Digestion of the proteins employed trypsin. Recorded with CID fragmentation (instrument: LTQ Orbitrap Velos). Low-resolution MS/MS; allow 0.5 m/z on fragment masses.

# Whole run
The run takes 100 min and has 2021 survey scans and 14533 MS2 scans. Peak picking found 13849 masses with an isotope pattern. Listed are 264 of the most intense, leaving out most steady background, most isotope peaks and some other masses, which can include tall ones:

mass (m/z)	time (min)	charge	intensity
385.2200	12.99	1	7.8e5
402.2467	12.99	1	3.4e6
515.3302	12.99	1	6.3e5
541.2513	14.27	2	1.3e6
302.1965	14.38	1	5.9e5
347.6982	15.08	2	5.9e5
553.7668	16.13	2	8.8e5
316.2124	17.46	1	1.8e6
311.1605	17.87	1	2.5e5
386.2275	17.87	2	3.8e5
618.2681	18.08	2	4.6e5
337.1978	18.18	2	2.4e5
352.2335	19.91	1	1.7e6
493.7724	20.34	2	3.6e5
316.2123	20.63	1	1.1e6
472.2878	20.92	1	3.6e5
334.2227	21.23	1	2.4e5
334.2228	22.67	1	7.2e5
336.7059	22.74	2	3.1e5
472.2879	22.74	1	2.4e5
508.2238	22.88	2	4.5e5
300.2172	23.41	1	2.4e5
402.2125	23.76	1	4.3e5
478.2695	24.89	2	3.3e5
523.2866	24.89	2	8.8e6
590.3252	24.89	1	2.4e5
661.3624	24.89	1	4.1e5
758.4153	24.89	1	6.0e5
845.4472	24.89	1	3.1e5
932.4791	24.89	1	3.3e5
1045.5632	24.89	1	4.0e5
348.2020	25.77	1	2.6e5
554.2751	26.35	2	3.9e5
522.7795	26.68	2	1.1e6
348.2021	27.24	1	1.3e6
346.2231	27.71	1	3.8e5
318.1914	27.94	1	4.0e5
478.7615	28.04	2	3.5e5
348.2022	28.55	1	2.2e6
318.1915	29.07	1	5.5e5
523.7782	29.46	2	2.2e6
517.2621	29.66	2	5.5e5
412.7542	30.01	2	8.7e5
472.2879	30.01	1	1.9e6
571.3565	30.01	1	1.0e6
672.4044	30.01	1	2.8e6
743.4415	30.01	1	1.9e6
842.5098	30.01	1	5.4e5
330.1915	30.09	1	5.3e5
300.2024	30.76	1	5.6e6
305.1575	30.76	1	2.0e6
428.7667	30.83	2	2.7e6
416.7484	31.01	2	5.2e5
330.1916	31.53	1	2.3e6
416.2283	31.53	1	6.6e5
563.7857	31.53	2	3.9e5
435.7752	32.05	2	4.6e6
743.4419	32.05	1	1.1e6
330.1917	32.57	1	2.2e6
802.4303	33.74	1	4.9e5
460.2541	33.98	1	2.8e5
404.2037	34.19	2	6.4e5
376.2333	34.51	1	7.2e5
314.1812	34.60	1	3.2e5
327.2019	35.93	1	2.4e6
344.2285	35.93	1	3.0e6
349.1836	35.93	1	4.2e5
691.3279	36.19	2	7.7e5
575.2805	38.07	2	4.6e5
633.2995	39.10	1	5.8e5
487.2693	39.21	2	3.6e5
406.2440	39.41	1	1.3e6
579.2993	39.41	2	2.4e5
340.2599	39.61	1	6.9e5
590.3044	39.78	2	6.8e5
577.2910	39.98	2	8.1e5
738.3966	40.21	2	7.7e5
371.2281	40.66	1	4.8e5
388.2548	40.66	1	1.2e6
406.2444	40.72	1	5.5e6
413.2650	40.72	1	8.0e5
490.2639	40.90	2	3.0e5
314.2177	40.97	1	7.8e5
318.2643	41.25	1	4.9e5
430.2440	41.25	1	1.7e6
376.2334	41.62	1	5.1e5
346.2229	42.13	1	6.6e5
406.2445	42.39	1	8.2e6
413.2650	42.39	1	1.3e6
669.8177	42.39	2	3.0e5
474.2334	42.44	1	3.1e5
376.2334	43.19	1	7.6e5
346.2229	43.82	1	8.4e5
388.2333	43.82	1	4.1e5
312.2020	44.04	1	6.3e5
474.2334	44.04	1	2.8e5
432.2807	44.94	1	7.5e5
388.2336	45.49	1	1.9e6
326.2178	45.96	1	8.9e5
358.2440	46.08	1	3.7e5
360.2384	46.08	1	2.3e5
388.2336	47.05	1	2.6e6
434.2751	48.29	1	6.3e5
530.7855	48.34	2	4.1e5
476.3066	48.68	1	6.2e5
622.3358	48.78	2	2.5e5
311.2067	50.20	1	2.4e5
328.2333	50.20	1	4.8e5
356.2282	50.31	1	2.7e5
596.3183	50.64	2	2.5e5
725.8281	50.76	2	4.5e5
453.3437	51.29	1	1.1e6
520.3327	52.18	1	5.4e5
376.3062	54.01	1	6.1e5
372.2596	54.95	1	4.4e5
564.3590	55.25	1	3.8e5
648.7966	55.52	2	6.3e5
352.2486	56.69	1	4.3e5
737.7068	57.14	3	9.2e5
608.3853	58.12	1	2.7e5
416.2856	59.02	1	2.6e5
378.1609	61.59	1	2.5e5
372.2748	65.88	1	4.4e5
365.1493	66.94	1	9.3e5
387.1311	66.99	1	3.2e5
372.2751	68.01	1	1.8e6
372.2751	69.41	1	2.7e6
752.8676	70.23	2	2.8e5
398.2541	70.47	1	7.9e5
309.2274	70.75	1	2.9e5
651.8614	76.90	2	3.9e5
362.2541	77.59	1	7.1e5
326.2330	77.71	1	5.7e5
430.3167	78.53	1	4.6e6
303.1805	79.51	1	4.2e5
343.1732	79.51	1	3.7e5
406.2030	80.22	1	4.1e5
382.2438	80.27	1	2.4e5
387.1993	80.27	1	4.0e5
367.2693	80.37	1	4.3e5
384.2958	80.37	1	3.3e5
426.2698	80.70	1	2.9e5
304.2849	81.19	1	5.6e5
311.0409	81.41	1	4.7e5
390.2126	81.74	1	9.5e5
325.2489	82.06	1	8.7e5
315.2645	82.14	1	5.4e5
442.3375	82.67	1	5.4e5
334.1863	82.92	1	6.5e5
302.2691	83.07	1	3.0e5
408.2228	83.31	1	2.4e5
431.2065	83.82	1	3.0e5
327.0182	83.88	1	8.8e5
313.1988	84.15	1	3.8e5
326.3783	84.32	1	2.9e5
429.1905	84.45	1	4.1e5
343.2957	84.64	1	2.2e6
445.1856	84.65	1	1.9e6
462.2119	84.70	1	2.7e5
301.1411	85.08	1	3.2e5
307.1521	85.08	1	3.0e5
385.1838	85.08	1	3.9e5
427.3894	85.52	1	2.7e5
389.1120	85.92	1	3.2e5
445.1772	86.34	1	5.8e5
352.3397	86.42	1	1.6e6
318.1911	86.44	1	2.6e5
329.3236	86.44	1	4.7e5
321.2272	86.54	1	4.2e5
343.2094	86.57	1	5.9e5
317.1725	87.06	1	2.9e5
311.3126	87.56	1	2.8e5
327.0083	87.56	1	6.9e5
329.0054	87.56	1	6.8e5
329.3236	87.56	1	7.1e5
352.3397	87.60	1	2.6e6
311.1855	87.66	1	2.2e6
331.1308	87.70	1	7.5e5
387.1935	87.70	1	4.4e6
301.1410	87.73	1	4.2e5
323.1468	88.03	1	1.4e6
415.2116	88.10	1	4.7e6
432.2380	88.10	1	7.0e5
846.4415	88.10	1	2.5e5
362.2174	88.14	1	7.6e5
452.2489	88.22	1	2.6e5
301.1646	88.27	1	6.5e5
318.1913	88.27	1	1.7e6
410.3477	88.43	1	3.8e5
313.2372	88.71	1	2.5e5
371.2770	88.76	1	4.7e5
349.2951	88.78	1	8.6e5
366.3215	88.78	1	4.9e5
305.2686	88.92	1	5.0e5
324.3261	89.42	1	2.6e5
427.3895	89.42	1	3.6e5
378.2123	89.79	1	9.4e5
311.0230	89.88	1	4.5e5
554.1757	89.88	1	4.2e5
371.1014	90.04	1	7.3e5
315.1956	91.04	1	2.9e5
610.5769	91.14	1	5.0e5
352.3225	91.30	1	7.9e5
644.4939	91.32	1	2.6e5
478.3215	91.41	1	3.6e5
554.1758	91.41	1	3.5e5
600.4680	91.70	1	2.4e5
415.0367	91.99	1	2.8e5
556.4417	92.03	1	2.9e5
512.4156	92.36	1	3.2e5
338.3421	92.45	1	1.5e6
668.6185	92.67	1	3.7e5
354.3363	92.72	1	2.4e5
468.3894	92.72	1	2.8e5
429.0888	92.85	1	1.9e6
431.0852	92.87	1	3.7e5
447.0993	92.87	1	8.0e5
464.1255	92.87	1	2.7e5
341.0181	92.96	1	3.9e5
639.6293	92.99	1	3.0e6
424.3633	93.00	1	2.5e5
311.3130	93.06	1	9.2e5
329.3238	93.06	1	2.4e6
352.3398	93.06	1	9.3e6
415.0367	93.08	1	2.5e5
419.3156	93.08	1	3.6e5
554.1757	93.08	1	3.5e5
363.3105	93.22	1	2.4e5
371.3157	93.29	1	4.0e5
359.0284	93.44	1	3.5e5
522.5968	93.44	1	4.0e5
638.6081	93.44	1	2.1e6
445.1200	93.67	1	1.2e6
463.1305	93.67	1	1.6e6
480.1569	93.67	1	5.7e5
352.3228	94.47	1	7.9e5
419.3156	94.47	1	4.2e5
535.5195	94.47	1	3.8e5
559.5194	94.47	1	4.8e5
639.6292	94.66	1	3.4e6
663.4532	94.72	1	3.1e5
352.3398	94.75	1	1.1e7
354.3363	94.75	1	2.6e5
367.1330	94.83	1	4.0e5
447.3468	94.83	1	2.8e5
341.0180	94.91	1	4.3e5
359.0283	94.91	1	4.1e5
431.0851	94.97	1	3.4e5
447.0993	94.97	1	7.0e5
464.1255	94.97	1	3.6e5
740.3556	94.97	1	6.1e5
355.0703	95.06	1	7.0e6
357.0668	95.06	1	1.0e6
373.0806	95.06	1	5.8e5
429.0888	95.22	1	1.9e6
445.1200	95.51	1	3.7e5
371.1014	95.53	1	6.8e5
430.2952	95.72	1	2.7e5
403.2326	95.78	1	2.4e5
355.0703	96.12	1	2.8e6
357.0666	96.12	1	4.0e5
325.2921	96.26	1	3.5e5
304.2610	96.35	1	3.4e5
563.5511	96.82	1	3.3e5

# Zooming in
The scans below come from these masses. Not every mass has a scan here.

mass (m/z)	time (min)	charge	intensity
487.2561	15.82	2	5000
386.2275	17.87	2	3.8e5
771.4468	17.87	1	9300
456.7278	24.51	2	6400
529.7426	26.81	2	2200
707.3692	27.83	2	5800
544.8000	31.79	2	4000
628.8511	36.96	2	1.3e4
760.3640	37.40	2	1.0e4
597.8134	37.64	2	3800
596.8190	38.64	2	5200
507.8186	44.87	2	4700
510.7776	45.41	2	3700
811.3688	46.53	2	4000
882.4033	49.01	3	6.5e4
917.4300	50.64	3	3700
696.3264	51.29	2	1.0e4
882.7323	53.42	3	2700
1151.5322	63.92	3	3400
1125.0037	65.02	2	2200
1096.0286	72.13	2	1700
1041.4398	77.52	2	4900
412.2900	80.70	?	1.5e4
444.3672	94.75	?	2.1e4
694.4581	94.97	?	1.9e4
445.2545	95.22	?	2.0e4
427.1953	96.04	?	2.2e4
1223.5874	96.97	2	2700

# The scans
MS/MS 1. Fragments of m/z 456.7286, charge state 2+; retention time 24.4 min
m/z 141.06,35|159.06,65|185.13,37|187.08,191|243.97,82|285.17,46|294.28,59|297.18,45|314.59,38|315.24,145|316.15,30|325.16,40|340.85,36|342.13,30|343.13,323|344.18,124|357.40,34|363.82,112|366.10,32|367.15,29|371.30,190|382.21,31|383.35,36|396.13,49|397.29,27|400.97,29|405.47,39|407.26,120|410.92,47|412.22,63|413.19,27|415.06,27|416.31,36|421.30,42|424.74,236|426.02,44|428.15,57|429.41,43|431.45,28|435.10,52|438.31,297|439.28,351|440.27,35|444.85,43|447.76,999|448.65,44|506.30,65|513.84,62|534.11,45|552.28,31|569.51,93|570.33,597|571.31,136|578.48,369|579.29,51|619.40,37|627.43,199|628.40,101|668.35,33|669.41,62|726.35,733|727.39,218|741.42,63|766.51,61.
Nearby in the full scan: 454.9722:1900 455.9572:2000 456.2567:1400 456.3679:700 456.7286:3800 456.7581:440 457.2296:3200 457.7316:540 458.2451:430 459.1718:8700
Peak assignments:
- 294.28: y2 +M(ox)K
- 407.26: y3 +L
- 570.33: y4 +Y
- 669.41: y5 +V
- 726.35: y6 +G
- 363.82: y6++
- 187.08: b2 +GE
- 243.97: b3 +G
- 343.13: b4 +V
- 506.30: b5 +Y
- 619.40: b6 +L
- 325.16: b4-H2O
- 159.06: a2
- 447.76: precursor-H2O++
- 571.31: y4 13C
- 727.39: y6 13C
Peptide call: GEGVYLM(ox)K (prob. 99%)

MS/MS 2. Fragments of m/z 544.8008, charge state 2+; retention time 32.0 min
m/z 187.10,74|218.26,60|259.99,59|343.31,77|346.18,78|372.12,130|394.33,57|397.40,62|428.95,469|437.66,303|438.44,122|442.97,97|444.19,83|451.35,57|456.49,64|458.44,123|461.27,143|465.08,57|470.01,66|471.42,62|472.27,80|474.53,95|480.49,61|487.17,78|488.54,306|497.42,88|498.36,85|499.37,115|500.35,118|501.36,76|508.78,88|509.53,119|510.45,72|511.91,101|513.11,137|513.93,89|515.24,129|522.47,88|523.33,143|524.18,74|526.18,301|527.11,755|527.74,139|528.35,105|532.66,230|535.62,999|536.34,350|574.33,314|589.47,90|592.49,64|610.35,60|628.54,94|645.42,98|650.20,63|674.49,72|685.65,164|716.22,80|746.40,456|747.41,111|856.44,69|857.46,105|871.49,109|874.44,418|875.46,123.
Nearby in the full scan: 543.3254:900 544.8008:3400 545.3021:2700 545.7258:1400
Peak assignments:
- 218.26: y2 +AK
- 346.18: y3 +Q
- 461.27: y4 +D
- 574.33: y5 +L
- 645.42: y6 +A
- 746.40: y7 +T
- 874.44: y8 +Q
- 437.66: y8++
- 343.31: b3 +TLQ
- 515.24: b5 +TA
- 871.49: b8 +LDQ
- 856.44: y8-H2O
- 857.46: y8-NH3
- 610.35: b6-H2O
- 187.10: a2
- 535.62: precursor-H2O++
- 747.41: y7 13C
- 875.46: y8 13C
Peptide call: TLQTALDQAK (prob. 99%)

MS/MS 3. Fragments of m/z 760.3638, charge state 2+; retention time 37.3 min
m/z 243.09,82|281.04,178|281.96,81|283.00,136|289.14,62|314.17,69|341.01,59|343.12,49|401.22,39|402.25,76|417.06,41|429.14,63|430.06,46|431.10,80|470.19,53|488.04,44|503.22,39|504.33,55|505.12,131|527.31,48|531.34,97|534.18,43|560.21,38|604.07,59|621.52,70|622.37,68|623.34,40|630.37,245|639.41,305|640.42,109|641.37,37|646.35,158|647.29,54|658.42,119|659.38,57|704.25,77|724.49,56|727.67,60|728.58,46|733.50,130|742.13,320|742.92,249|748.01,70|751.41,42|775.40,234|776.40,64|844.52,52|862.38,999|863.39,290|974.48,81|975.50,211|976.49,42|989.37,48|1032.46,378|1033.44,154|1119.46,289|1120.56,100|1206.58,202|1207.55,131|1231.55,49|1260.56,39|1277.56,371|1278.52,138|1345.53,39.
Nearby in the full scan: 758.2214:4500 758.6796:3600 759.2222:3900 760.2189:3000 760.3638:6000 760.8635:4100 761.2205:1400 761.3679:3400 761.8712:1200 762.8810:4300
Peak assignments:
- 289.14: y2 +NR
- 402.25: y3 +I
- 531.34: y4 +E
- 646.35: y5 +D
- 775.40: y6 +E
- 862.38: y7 +S
- 975.50: y8 +L
- 1032.46: y9 +G
- 1119.46: y10 +S
- 1206.58: y11 +S
- 1277.56: y12 +A
- 639.41: y12++
- 243.09: b2 +IE
- 314.17: b3 +A
- 401.22: b4 +S
- 658.42: b7 +SGL
- 989.37: b10 +SED
- 1231.55: b12 +EI
- 1345.53: b13 +N
- 844.52: y7-H2O
- 1260.56: y12-NH3
- 470.19: b5-H2O
- 527.31: b6-H2O
- 630.37: a7 or y12-H2O++
- 751.41: precursor-H2O++
- 647.29: y5 13C
- 659.38: b7 13C
- 776.40: y6 13C
- 863.39: y7 13C
- 976.49: y8 13C
- 1033.44: y9 13C
- 1120.56: y10 13C
- 1207.55: y11 13C
- 1278.52: y12 13C
Peptide call: IEASSGLSEDEINR (prob. 99%)

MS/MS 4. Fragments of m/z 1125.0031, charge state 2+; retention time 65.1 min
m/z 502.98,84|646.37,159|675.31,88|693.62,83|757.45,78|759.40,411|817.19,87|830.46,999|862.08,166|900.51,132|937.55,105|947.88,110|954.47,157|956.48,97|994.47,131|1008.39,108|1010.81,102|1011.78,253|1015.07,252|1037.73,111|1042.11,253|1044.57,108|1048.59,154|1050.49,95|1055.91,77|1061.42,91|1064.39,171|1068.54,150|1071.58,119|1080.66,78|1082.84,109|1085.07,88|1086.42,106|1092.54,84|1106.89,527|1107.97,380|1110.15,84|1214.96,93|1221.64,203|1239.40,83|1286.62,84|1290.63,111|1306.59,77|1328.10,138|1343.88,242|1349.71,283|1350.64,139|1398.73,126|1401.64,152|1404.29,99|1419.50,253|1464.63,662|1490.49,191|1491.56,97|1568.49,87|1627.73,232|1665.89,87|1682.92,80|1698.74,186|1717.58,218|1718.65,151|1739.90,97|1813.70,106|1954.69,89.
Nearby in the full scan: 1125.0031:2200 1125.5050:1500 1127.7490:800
Peak assignments:
- 646.37: y5
- 759.40: y6 +L
- 830.46: y7 +A
- 1106.89: y9 +YI
- 1221.64: y10 +D
- 1349.71: y12 +GA
- 675.31: y12++
- 1464.63: y13 +D
- 1627.73: y14 +Y
- 1698.74: y15 +A
- 1813.70: y16 +D
- 1015.07: y18++ +SQ
- 900.51: b8
- 1306.59: b12
- 1419.50: b13 +I
- 1490.49: b14 +A
- 1717.58: b16 +LN
- 1401.64: b13-H2O
- 757.45: a7
- 1107.97: y9 13C
- 1350.64: y12 13C
- 1491.56: b14 13C
- 1718.65: b16 13C
Peptide call: GYSQDAYDGADYIALNEDLR (prob. 50%) / GYSQDAYDGADYLALNEDLR (prob. 50%)
The sequence fits with Ile and with Leu.

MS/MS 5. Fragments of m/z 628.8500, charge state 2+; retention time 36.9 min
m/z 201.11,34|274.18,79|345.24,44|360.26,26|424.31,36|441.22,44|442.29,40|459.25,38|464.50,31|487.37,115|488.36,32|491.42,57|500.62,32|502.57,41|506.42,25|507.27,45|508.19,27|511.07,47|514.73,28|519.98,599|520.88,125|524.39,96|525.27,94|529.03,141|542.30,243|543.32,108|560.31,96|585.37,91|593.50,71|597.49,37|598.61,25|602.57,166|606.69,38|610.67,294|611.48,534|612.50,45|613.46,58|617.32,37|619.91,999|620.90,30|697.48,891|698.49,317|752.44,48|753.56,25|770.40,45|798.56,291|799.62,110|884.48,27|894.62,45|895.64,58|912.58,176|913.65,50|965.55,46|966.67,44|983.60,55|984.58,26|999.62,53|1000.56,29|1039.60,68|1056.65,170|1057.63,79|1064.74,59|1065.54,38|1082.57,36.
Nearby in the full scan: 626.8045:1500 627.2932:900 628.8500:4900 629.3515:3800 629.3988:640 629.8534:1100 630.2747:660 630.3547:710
Peak assignments:
- 274.18: y2 +VR
- 487.37: y4 +NV
- 697.48: y6 +PI
- 798.56: y7 +T
- 912.58: y8 +N
- 999.62: y9 +S
- 1056.65: y10 +G
- 529.03: y10++
- 585.37: y11++ +L
- 201.11: b2 +SL
- 345.24: b4 +GS
- 459.25: b5 +N
- 560.31: b6 +T
- 770.40: b8 +PI
- 884.48: b9 +N
- 983.60: b10 +V
- 1082.57: b11 +V
- 894.62: y8-H2O
- 895.64: y8-NH3
- 1039.60: y10-NH3
- 519.98: y10-H2O++
- 441.22: b5-H2O
- 542.30: b6-H2O
- 752.44: b8-H2O
- 965.55: b10-H2O
- 619.91: precursor-H2O++
- 488.36: y4 13C
- 698.49: y6 13C
- 799.62: y7 13C
- 913.65: y8 13C
- 984.58: b10 13C
- 1000.56: y9 13C
- 1057.63: y10 13C
Peptide call: SLGSNTPINVVR (prob. 99%)

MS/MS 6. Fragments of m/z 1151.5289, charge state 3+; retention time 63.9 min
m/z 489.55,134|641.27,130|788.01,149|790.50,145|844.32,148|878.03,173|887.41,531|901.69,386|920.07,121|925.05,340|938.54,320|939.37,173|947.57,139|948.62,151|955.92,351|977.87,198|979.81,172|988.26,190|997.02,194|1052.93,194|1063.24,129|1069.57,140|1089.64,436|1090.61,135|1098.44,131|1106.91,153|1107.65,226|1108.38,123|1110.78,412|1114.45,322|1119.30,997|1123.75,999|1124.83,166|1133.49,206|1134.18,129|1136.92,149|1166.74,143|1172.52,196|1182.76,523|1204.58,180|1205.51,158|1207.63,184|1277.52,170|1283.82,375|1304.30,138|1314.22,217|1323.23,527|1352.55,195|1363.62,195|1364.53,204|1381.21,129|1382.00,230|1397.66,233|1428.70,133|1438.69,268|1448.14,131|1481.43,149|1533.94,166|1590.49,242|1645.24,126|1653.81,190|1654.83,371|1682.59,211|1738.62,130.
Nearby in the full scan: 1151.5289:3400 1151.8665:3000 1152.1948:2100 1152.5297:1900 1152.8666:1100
Peak assignments:
- 887.41: y8
- 1089.64: y10 +SD
- 1204.58: y11 +D
- 1123.75: y20++
- 1323.23: y24++
- 979.81: y26+++ +YK
- 1207.63: b10
- 1182.76: b20++
- 1283.82: b22++ +SD
- 1397.66: b24++ +VE
- 1653.81: b29++
- 1314.22: y24-H2O++
- 1114.45: y20-H2O++ or y29+++
- 1090.61: y10 13C
- 1205.51: y11 13C
Peptide call: (pyro)-QYEIYKGTLQPDNTHSNEFDSDVEVGDLQK (prob. 90%)

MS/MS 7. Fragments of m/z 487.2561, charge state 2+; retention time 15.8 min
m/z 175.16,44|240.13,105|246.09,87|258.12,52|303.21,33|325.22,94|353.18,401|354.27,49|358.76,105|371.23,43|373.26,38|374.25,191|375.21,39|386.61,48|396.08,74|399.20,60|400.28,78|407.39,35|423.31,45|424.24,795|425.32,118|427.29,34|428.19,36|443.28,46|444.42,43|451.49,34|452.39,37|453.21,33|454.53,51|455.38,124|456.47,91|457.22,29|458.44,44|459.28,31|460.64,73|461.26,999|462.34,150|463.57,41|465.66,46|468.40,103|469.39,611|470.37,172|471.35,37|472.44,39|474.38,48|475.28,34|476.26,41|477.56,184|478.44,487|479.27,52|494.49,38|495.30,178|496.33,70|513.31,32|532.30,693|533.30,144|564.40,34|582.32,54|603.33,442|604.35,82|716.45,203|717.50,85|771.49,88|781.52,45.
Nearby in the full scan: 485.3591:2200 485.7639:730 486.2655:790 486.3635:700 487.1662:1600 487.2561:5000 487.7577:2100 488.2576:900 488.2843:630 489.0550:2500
Peak assignments:
- 175.16: y1 +R
- 246.09: y2 +A
- 374.25: y3 +Q
- 461.26: y4 +S
- 532.30: y5 +A
- 603.33: y6 +A
- 716.45: y7 +L
- 358.76: y7++
- 258.12: b2 +EQ
- 371.23: b3 +L
- 513.31: b5 +AA
- 443.28: y4-H2O
- 240.13: b2-H2O
- 353.18: b3-H2O
- 424.24: b4-H2O
- 495.30: b5-H2O
- 582.32: b6-H2O
- 478.44: precursor-H2O++
- 375.21: y3 13C
- 425.32: b4-H2O 13C
- 462.34: y4 13C
- 533.30: y5 13C
- 604.35: y6 13C
- 717.50: y7 13C
Peptide call: EQLAASQAR (prob. 99%)

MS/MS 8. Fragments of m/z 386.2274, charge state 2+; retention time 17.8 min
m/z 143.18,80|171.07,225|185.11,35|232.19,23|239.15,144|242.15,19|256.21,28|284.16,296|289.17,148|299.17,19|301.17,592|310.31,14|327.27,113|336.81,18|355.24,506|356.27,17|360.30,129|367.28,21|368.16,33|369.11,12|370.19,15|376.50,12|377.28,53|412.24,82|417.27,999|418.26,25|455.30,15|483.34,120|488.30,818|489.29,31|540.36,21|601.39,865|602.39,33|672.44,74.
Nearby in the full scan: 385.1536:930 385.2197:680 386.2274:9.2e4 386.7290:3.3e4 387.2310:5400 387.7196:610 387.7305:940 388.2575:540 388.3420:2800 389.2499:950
Peak assignments:
- 232.19: y2 +GR
- 360.30: y4 +GA
- 417.27: y5 +G
- 488.30: y6 +A
- 601.39: y7 +L
- 301.17: y7++
- 171.07: b2 +LG
- 284.16: b3 +L
- 355.24: b4 +A
- 412.24: b5 +G
- 540.36: b7 +GA
- 143.18: a2
- 256.21: a3
- 327.27: a4
- 377.28: precursor-H2O++
- 356.27: b4 13C
- 418.26: y5 13C
- 489.29: y6 13C
- 602.39: y7 13C
Peptide call: LGLAGGAGR (prob. 95%)

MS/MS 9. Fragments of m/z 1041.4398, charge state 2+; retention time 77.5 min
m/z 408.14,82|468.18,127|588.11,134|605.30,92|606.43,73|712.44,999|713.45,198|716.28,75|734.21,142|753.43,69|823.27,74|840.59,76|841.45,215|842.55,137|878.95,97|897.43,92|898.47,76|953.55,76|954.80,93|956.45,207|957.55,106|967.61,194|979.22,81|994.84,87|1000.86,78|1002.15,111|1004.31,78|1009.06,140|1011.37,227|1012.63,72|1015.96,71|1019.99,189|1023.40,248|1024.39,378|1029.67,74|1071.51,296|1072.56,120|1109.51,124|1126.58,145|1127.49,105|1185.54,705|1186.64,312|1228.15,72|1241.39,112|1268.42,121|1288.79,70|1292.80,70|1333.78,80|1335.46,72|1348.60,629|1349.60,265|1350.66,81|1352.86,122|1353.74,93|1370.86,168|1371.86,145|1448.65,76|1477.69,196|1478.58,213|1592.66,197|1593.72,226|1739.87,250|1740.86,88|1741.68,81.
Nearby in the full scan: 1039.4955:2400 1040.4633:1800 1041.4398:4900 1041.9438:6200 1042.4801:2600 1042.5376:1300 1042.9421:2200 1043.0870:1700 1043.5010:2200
Peak assignments:
- 468.18: y4
- 712.44: y6 +PF
- 841.45: y7 +E
- 956.45: y8 +D
- 1071.51: y9 +D
- 1185.54: y10 +N
- 1348.60: y11 +Y
- 1477.69: y12 +E
- 1592.66: y13 +D
- 1739.87: y14 +F
- 605.30: b5
- 734.21: b6 +E
- 897.43: b7 +Y
- 1011.37: b8 +N
- 1126.58: b9 +D
- 1241.39: b10 +D
- 716.28: b6-H2O
- 1109.51: b9-NH3
- 713.45: y6 13C
- 842.55: y7 13C
- 957.55: y8 13C
- 1072.56: y9 13C
- 1127.49: b9 13C
- 1186.64: y10 13C
- 1349.60: y11 13C
- 1478.58: y12 13C
- 1593.72: y13 13C
- 1740.86: y14 13C
Peptide call: WGVFDEYNDDEPFYSAK (prob. 99%)

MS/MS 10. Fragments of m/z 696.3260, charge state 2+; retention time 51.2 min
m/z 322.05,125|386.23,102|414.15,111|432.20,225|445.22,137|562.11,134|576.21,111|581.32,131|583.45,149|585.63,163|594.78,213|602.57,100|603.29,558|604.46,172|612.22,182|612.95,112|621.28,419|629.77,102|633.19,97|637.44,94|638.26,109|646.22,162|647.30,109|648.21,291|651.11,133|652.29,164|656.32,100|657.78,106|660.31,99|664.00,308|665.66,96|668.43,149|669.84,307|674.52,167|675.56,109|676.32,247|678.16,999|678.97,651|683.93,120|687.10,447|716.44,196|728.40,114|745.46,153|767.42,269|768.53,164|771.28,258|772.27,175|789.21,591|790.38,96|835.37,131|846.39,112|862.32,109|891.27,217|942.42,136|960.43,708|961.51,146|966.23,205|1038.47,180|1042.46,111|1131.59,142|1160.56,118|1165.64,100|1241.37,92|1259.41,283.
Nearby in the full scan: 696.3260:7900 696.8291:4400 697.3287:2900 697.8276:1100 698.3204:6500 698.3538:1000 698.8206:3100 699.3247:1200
Peak assignments:
- 445.22: y5
- 603.29: y7 +GT
- 716.44: y8 +I
- 960.43: y10 +PM(ox)
- 432.20: b4
- 676.32: b6 +PM(ox)
- 789.21: b7 +I
- 846.39: b8 +G
- 1131.59: b11 +TLA
- 1259.41: b13 +GA
- 942.42: y10-H2O
- 414.15: b4-H2O
- 771.28: b7-H2O
- 1042.46: b10-H2O
- 648.21: a6
- 687.10: precursor-H2O++
- 604.46: y7 13C
- 790.38: b7 13C
- 961.51: y10 13C
Peptide call: TNDTPM(ox)IGTLAGAN (prob. 98%)

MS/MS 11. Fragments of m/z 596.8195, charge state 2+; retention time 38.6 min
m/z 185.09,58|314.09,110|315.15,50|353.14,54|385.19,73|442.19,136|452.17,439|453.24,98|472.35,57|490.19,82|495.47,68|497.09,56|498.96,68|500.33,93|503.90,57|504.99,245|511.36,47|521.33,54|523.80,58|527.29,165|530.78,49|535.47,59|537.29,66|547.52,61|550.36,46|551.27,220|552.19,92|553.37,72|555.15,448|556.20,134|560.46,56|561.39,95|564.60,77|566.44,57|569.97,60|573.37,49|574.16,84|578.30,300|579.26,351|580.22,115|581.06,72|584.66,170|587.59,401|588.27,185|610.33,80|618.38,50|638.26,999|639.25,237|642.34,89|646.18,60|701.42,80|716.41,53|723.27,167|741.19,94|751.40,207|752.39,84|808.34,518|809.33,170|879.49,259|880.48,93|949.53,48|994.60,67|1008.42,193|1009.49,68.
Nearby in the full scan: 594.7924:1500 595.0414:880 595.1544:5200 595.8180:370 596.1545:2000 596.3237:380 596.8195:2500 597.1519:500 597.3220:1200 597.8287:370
Peak assignments:
- 638.26: y5
- 751.40: y6 +L
- 808.34: y7 +G
- 879.49: y8 +A
- 314.09: b3 +ISL
- 385.19: b4 +A
- 442.19: b5 +G
- 555.15: b6 +L
- 537.29: b6-H2O
- 527.29: a6
- 587.59: precursor-H2O++
- 556.20: b6 13C
- 639.25: y5 13C
- 752.39: y6 13C
- 809.33: y7 13C
- 880.48: y8 13C
Peptide call: ISLAGLFDSNR (prob. 99%)

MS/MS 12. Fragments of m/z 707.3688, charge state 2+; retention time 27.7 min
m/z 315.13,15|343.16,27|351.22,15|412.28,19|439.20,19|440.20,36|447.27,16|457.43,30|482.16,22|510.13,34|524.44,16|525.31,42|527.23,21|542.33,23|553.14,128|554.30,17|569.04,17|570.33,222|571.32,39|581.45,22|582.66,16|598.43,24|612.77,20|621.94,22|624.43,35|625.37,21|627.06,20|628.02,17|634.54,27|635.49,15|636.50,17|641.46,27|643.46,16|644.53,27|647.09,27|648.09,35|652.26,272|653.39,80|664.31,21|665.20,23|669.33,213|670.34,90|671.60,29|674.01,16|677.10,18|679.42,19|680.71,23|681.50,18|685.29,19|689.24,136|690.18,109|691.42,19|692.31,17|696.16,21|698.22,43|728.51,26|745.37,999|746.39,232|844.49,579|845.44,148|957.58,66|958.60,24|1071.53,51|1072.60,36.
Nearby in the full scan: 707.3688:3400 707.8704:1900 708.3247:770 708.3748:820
Peak assignments:
- 447.27: y5
- 745.37: y8 +PNS
- 844.49: y9 +V
- 957.58: y10 +I
- 1071.53: y11 +N
- 343.16: b4
- 570.33: b6 +NI
- 669.33: b7 +V
- 440.20: b5-NH3
- 553.14: b6-NH3
- 652.26: b7-NH3
- 542.33: a6
- 641.46: a7
- 554.30: b6-NH3 13C
- 571.32: b6 13C
- 653.39: b7-NH3 13C
- 670.34: b7 13C
- 746.39: y8 13C
- 845.44: y9 13C
- 958.60: y10 13C
- 1072.60: y11 13C
Peptide call: AAAENIVPNSTGAAK (prob. 99%)

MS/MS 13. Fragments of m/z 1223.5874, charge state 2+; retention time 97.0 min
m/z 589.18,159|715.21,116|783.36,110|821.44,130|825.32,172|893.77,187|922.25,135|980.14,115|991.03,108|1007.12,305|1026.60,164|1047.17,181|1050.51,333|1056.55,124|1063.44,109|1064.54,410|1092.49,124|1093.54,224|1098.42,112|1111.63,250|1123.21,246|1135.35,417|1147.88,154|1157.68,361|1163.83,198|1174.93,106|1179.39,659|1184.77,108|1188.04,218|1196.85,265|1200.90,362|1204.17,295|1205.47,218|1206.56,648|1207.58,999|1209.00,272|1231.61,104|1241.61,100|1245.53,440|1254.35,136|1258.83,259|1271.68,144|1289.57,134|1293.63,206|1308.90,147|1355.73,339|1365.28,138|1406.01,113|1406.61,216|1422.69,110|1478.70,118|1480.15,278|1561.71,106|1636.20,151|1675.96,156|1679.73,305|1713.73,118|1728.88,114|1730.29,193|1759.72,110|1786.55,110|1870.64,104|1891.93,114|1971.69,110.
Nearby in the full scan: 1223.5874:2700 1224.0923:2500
Peak assignments: none
Peptide call: no reliable match

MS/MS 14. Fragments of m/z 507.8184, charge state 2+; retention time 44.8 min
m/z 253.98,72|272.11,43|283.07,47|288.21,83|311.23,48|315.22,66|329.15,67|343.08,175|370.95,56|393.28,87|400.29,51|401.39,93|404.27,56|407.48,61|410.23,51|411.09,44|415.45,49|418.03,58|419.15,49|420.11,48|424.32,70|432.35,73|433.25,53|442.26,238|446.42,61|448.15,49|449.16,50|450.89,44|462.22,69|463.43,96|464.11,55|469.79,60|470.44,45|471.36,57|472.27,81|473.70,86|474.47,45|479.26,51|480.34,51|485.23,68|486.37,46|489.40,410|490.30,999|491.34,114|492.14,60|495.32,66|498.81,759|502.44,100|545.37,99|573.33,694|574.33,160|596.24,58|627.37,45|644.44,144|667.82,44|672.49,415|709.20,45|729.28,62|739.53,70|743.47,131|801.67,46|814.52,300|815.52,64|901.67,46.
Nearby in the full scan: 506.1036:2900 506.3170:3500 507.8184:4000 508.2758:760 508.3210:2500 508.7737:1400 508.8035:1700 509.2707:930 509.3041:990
Peak assignments:
- 288.21: y2 +LR
- 401.39: y3 +I
- 502.44: y4 +T
- 573.33: y5 +A
- 672.49: y6 +V
- 743.47: y7 +A
- 814.52: y8 +A
- 272.11: b3 +LSA
- 343.08: b4 +A
- 442.26: b5 +V
- 424.32: b5-H2O
- 495.32: b6-H2O
- 315.22: a4
- 498.81: precursor-H2O++
- 574.33: y5 13C
- 815.52: y8 13C
Peptide call: LSAAVATILR (prob. 99%)

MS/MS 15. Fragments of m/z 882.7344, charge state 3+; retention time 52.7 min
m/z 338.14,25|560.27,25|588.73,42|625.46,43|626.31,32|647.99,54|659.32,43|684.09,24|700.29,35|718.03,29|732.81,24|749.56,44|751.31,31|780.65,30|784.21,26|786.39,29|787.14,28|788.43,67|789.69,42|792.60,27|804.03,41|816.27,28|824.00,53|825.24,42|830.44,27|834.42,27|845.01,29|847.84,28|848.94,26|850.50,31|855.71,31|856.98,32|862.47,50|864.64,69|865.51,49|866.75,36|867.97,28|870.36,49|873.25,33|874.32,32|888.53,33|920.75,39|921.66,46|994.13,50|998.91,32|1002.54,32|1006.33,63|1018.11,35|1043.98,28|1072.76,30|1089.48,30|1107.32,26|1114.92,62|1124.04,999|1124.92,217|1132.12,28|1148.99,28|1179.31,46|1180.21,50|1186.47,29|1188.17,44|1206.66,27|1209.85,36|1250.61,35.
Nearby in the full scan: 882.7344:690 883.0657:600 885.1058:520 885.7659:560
Peak assignments:
- 560.27: y5
- 659.32: y6 +V
- 788.43: y7 +E
- 1002.54: y9 +DV
- 1089.48: y10 +S
- 1018.11: y18++
- 1124.04: y20++ +PD
- 1188.17: y21++ +Q
Peptide call: GTLQPDNTHSDEFDSDVEVGDLQK (prob. 85%)

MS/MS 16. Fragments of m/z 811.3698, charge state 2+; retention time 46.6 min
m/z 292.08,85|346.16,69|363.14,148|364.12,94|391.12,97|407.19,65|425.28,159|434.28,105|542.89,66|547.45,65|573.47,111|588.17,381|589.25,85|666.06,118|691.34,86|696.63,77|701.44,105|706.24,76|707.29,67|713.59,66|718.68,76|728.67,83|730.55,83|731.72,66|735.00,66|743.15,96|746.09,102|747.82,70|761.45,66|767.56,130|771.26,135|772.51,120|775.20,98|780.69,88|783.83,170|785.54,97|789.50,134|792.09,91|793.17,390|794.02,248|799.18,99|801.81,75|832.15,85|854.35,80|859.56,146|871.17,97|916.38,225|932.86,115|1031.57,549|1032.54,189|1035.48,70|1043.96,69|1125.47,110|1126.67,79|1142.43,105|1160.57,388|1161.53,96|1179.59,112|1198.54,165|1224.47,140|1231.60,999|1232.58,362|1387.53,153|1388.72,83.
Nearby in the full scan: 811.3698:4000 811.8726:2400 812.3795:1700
Peak assignments:
- 425.28: y3 +YDK
- 588.17: y4 +Y
- 701.44: y5 +L
- 859.56: y7 +SA
- 916.38: y8 +G
- 1031.57: y9 +D
- 1160.57: y10 +E
- 1231.60: y11 +A
- 666.06: y12++ +V
- 1387.53: y13 +G
- 292.08: b3 +YAG
- 391.12: b4 +V
- 706.24: b7 +AED
- 407.19: y3-H2O
- 573.47: b6-H2O
- 1179.59: b12-H2O
- 363.14: a4
- 434.28: a5
- 589.25: y4 13C
- 1032.54: y9 13C
- 1161.53: y10 13C
- 1232.58: y11 13C
- 1388.72: y13 13C
Peptide call: YAGVAEDGSALYYDK (prob. 99%)

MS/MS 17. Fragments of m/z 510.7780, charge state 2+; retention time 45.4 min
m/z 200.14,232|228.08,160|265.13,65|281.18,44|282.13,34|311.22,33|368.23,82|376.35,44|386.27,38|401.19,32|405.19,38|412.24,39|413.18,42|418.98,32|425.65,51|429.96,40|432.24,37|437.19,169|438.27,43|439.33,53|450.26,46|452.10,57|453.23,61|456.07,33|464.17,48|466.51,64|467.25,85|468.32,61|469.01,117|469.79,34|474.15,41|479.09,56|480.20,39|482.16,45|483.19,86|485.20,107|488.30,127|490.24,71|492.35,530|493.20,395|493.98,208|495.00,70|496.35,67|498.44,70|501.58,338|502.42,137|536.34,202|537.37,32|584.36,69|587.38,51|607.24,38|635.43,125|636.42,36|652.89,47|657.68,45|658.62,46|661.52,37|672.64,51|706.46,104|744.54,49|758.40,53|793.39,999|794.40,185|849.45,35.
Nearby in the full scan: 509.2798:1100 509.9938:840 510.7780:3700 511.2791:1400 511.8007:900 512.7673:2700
Peak assignments:
- 437.19: y3 +FDR
- 536.34: y4 +V
- 635.43: y5 +V
- 706.46: y6 +A
- 793.39: y7 +S
- 228.08: b2 +NI
- 386.27: b4 +SA
- 485.20: b5 +V
- 584.36: b6 +V
- 368.23: b4-H2O
- 467.25: b5-H2O
- 200.14: a2
- 501.58: precursor-H2O++
- 438.27: y3 13C
- 537.37: y4 13C
- 636.42: y5 13C
- 794.40: y7 13C
Peptide call: NISAVVFDR (prob. 99%)

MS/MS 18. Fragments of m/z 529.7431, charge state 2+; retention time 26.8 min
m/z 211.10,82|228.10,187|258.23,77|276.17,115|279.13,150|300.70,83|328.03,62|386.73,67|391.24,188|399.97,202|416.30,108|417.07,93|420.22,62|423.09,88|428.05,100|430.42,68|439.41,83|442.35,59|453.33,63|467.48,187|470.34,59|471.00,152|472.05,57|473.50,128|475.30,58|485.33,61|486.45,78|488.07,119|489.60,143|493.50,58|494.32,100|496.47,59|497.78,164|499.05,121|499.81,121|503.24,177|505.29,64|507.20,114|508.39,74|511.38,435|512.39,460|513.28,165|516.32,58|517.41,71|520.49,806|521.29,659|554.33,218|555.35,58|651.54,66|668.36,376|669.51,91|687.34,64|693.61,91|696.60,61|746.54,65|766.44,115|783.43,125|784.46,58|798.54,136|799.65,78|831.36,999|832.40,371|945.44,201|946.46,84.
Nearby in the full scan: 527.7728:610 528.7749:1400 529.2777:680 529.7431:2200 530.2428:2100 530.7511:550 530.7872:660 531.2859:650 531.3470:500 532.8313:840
Peak assignments:
- 276.17: y2 +EK
- 554.33: y4 +YD
- 668.36: y5 +N
- 831.36: y6 +Y
- 416.30: y6++
- 945.44: y7 +N
- 473.50: y7++
- 228.10: b2 +LN
- 505.29: b4 +YN
- 783.43: b6 +YD
- 258.23: y2-H2O
- 211.10: b2-NH3
- 766.44: b6-NH3
- 391.24: y3 or b3
- 520.49: precursor-H2O++
- 555.35: y4 13C
- 669.51: y5 13C
- 784.46: b6 13C
- 832.40: y6 13C
- 946.46: y7 13C
Peptide call: LNYNYDEK (prob. 99%)

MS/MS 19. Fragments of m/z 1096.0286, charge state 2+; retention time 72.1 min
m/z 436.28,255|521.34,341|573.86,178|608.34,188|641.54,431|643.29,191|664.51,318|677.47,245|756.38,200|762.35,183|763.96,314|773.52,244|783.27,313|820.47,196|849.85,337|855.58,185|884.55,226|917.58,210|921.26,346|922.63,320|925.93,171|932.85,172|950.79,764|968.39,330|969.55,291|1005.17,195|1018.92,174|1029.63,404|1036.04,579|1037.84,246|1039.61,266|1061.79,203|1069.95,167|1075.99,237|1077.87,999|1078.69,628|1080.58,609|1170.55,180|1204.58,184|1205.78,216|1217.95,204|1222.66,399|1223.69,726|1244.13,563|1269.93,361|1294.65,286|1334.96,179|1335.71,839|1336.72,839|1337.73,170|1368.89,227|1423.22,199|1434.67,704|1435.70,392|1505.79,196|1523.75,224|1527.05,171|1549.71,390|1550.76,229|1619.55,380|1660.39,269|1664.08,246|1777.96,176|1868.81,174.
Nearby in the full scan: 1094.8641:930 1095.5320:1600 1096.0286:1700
Peak assignments:
- 664.51: y6
- 921.26: y8 +EQ
- 1222.66: y11 +EGD
- 1335.71: y12 +L
- 1434.67: y13 +V
- 1549.71: y14 +D
- 641.54: b6
- 756.38: b7 +D
- 855.58: b8 +V
- 968.39: b9 +L
- 1204.58: y11-H2O
- 1336.72: y12 13C
- 1435.70: y13 13C
- 1550.76: y14 13C
Peptide call: LGENNIDVLEGDEQFIDAAK with an M+1 precursor (prob. 85%) / LGENNIDVLEGDEQ(deam)FIDAAK (prob. 5%)
Deamidation and a 13C precursor both add about 1 Da.

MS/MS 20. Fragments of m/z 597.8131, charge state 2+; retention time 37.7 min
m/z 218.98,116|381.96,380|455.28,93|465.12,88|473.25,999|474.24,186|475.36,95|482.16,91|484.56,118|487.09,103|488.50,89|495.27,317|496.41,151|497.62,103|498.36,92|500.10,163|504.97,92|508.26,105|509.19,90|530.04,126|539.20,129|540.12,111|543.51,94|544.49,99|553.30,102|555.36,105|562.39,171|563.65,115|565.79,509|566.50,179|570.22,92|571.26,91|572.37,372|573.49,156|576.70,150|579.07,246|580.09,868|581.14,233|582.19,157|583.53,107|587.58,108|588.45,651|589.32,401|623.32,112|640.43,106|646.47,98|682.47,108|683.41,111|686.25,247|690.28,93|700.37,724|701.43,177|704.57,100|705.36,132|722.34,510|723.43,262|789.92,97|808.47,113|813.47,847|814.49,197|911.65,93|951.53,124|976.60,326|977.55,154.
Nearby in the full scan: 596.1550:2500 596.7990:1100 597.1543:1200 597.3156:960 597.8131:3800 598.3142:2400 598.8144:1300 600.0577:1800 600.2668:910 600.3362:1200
Peak assignments:
- 473.25: y5
- 572.37: y6 +V
- 700.37: y7 +Q
- 813.47: y8 +L
- 976.60: y9 +Y
- 218.98: b2 +M(ox)A
- 495.27: b4 +YL
- 623.32: b5 +Q
- 722.34: b6 +V
- 455.28: y5-H2O
- 683.41: y7-NH3
- 705.36: b6-NH3
- 588.45: precursor-H2O++
- 474.24: y5 13C
- 573.49: y6 13C
- 701.43: y7 13C
- 723.43: b6 13C
- 814.49: y8 13C
Peptide call: M(ox)AYLQVPGTAK (prob. 99%)

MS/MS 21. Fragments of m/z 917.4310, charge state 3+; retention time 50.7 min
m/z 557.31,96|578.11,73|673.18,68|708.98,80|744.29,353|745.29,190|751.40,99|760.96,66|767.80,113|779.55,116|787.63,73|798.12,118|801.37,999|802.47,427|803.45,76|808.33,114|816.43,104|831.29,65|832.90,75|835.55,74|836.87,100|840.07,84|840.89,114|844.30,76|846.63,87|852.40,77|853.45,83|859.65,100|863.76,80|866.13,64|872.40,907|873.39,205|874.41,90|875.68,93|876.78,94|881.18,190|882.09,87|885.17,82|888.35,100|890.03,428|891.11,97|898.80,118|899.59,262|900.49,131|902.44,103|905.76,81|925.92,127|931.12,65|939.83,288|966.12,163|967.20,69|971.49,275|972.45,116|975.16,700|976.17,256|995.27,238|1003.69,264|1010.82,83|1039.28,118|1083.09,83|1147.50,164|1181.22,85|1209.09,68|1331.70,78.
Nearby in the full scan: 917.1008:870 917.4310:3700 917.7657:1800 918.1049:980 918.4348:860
Peak assignments:
- 744.29: y6
- 801.37: y7 +G
- 872.40: y8 +A
- 971.49: y9 +V
- 1083.09: y19++
- 888.35: b7
- 816.43: b14++
- 890.03: b15++ +F
- 939.83: b16++ +V
- 975.16: b17++ +A
- 1003.69: b18++ +G
- 966.12: b17-H2O++
- 557.31: a5
- 745.29: y6 13C
- 802.47: y7 13C
- 873.39: y8 13C
- 972.45: y9 13C
Peptide call: EVQEVFRAQDQDEGFVAGPEQQSR with an M+1 precursor (prob. 90%)

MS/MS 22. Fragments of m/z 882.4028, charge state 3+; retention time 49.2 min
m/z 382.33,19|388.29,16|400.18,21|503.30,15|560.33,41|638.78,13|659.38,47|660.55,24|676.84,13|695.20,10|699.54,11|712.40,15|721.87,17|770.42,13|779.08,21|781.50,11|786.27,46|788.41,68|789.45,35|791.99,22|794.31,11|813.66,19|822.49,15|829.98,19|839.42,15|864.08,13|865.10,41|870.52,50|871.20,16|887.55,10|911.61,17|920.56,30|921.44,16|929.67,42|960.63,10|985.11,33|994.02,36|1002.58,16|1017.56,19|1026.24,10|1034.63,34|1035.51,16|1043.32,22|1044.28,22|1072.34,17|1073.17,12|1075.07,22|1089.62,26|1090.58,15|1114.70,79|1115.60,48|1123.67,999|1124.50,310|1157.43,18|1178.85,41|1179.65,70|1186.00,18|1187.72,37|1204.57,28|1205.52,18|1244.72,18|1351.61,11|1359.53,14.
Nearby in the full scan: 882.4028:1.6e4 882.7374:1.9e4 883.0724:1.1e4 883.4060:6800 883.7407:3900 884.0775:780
Compared with scan 6, this peptide measures about 807.38 Da lighter. Shared peaks include that scan's y10, y11 and y20++. Moved by the same mass, divided by the ion's charge: scan 6's b10 to 400.18 (b4 here), b20++ to 779.08 (b14++ here), b24++ to 994.02 (b18++ here).
Peak assignments:
- 560.33: y5
- 659.38: y6 +V
- 788.41: y7 +E
- 1089.62: y10 +SDV
- 1204.57: y11 +D
- 1075.07: y19++
- 1123.67: y20++ +P
- 1187.72: y21++ +Q
- 400.18: b4
- 779.08: b14++
- 929.67: b17++ +SDV
- 994.02: b18++ +E
- 870.52: y8-NH3
- 920.56: b17-H2O++
- 985.11: b18-H2O++
- 660.55: y6 13C
- 789.45: y7 13C
- 1090.58: y10 13C
- 1205.52: y11 13C
Peptide call: GTLQPDNTHSNEFDSDVEVGDLQK (prob. 99%)

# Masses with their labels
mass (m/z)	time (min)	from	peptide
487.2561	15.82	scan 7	EQLAASQAR
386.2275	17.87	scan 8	LGLAGGAGR
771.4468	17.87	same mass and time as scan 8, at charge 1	LGLAGGAGR
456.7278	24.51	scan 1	GEGVYLM(ox)K
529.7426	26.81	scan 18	LNYNYDEK
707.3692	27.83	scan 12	AAAENIVPNSTGAAK
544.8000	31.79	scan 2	TLQTALDQAK
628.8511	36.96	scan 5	SLGSNTPINVVR
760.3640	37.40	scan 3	IEASSGLSEDEINR
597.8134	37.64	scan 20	M(ox)AYLQVPGTAK
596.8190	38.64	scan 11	ISLAGLFDSNR
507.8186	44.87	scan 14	LSAAVATILR
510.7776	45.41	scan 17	NISAVVFDR
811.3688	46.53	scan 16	YAGVAEDGSALYYDK
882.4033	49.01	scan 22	GTLQPDNTHSNEFDSDVEVGDLQK
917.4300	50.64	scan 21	EVQEVFRAQDQDEGFVAGPEQQSR with an M+1 precursor
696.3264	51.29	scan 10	TNDTPM(ox)IGTLAGAN
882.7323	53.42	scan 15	GTLQPDNTHSDEFDSDVEVGDLQK
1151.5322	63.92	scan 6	(pyro)-QYEIYKGTLQPDNTHSNEFDSDVEVGDLQK
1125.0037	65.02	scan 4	GYSQDAYDGADYIALNEDLR (I or L uncertain)
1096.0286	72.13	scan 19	LGENNIDVLEGDEQFIDAAK with an M+1 precursor
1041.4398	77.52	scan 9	WGVFDEYNDDEPFYSAK
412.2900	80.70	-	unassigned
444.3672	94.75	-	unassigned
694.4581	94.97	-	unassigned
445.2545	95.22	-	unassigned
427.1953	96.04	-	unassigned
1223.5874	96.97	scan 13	unassigned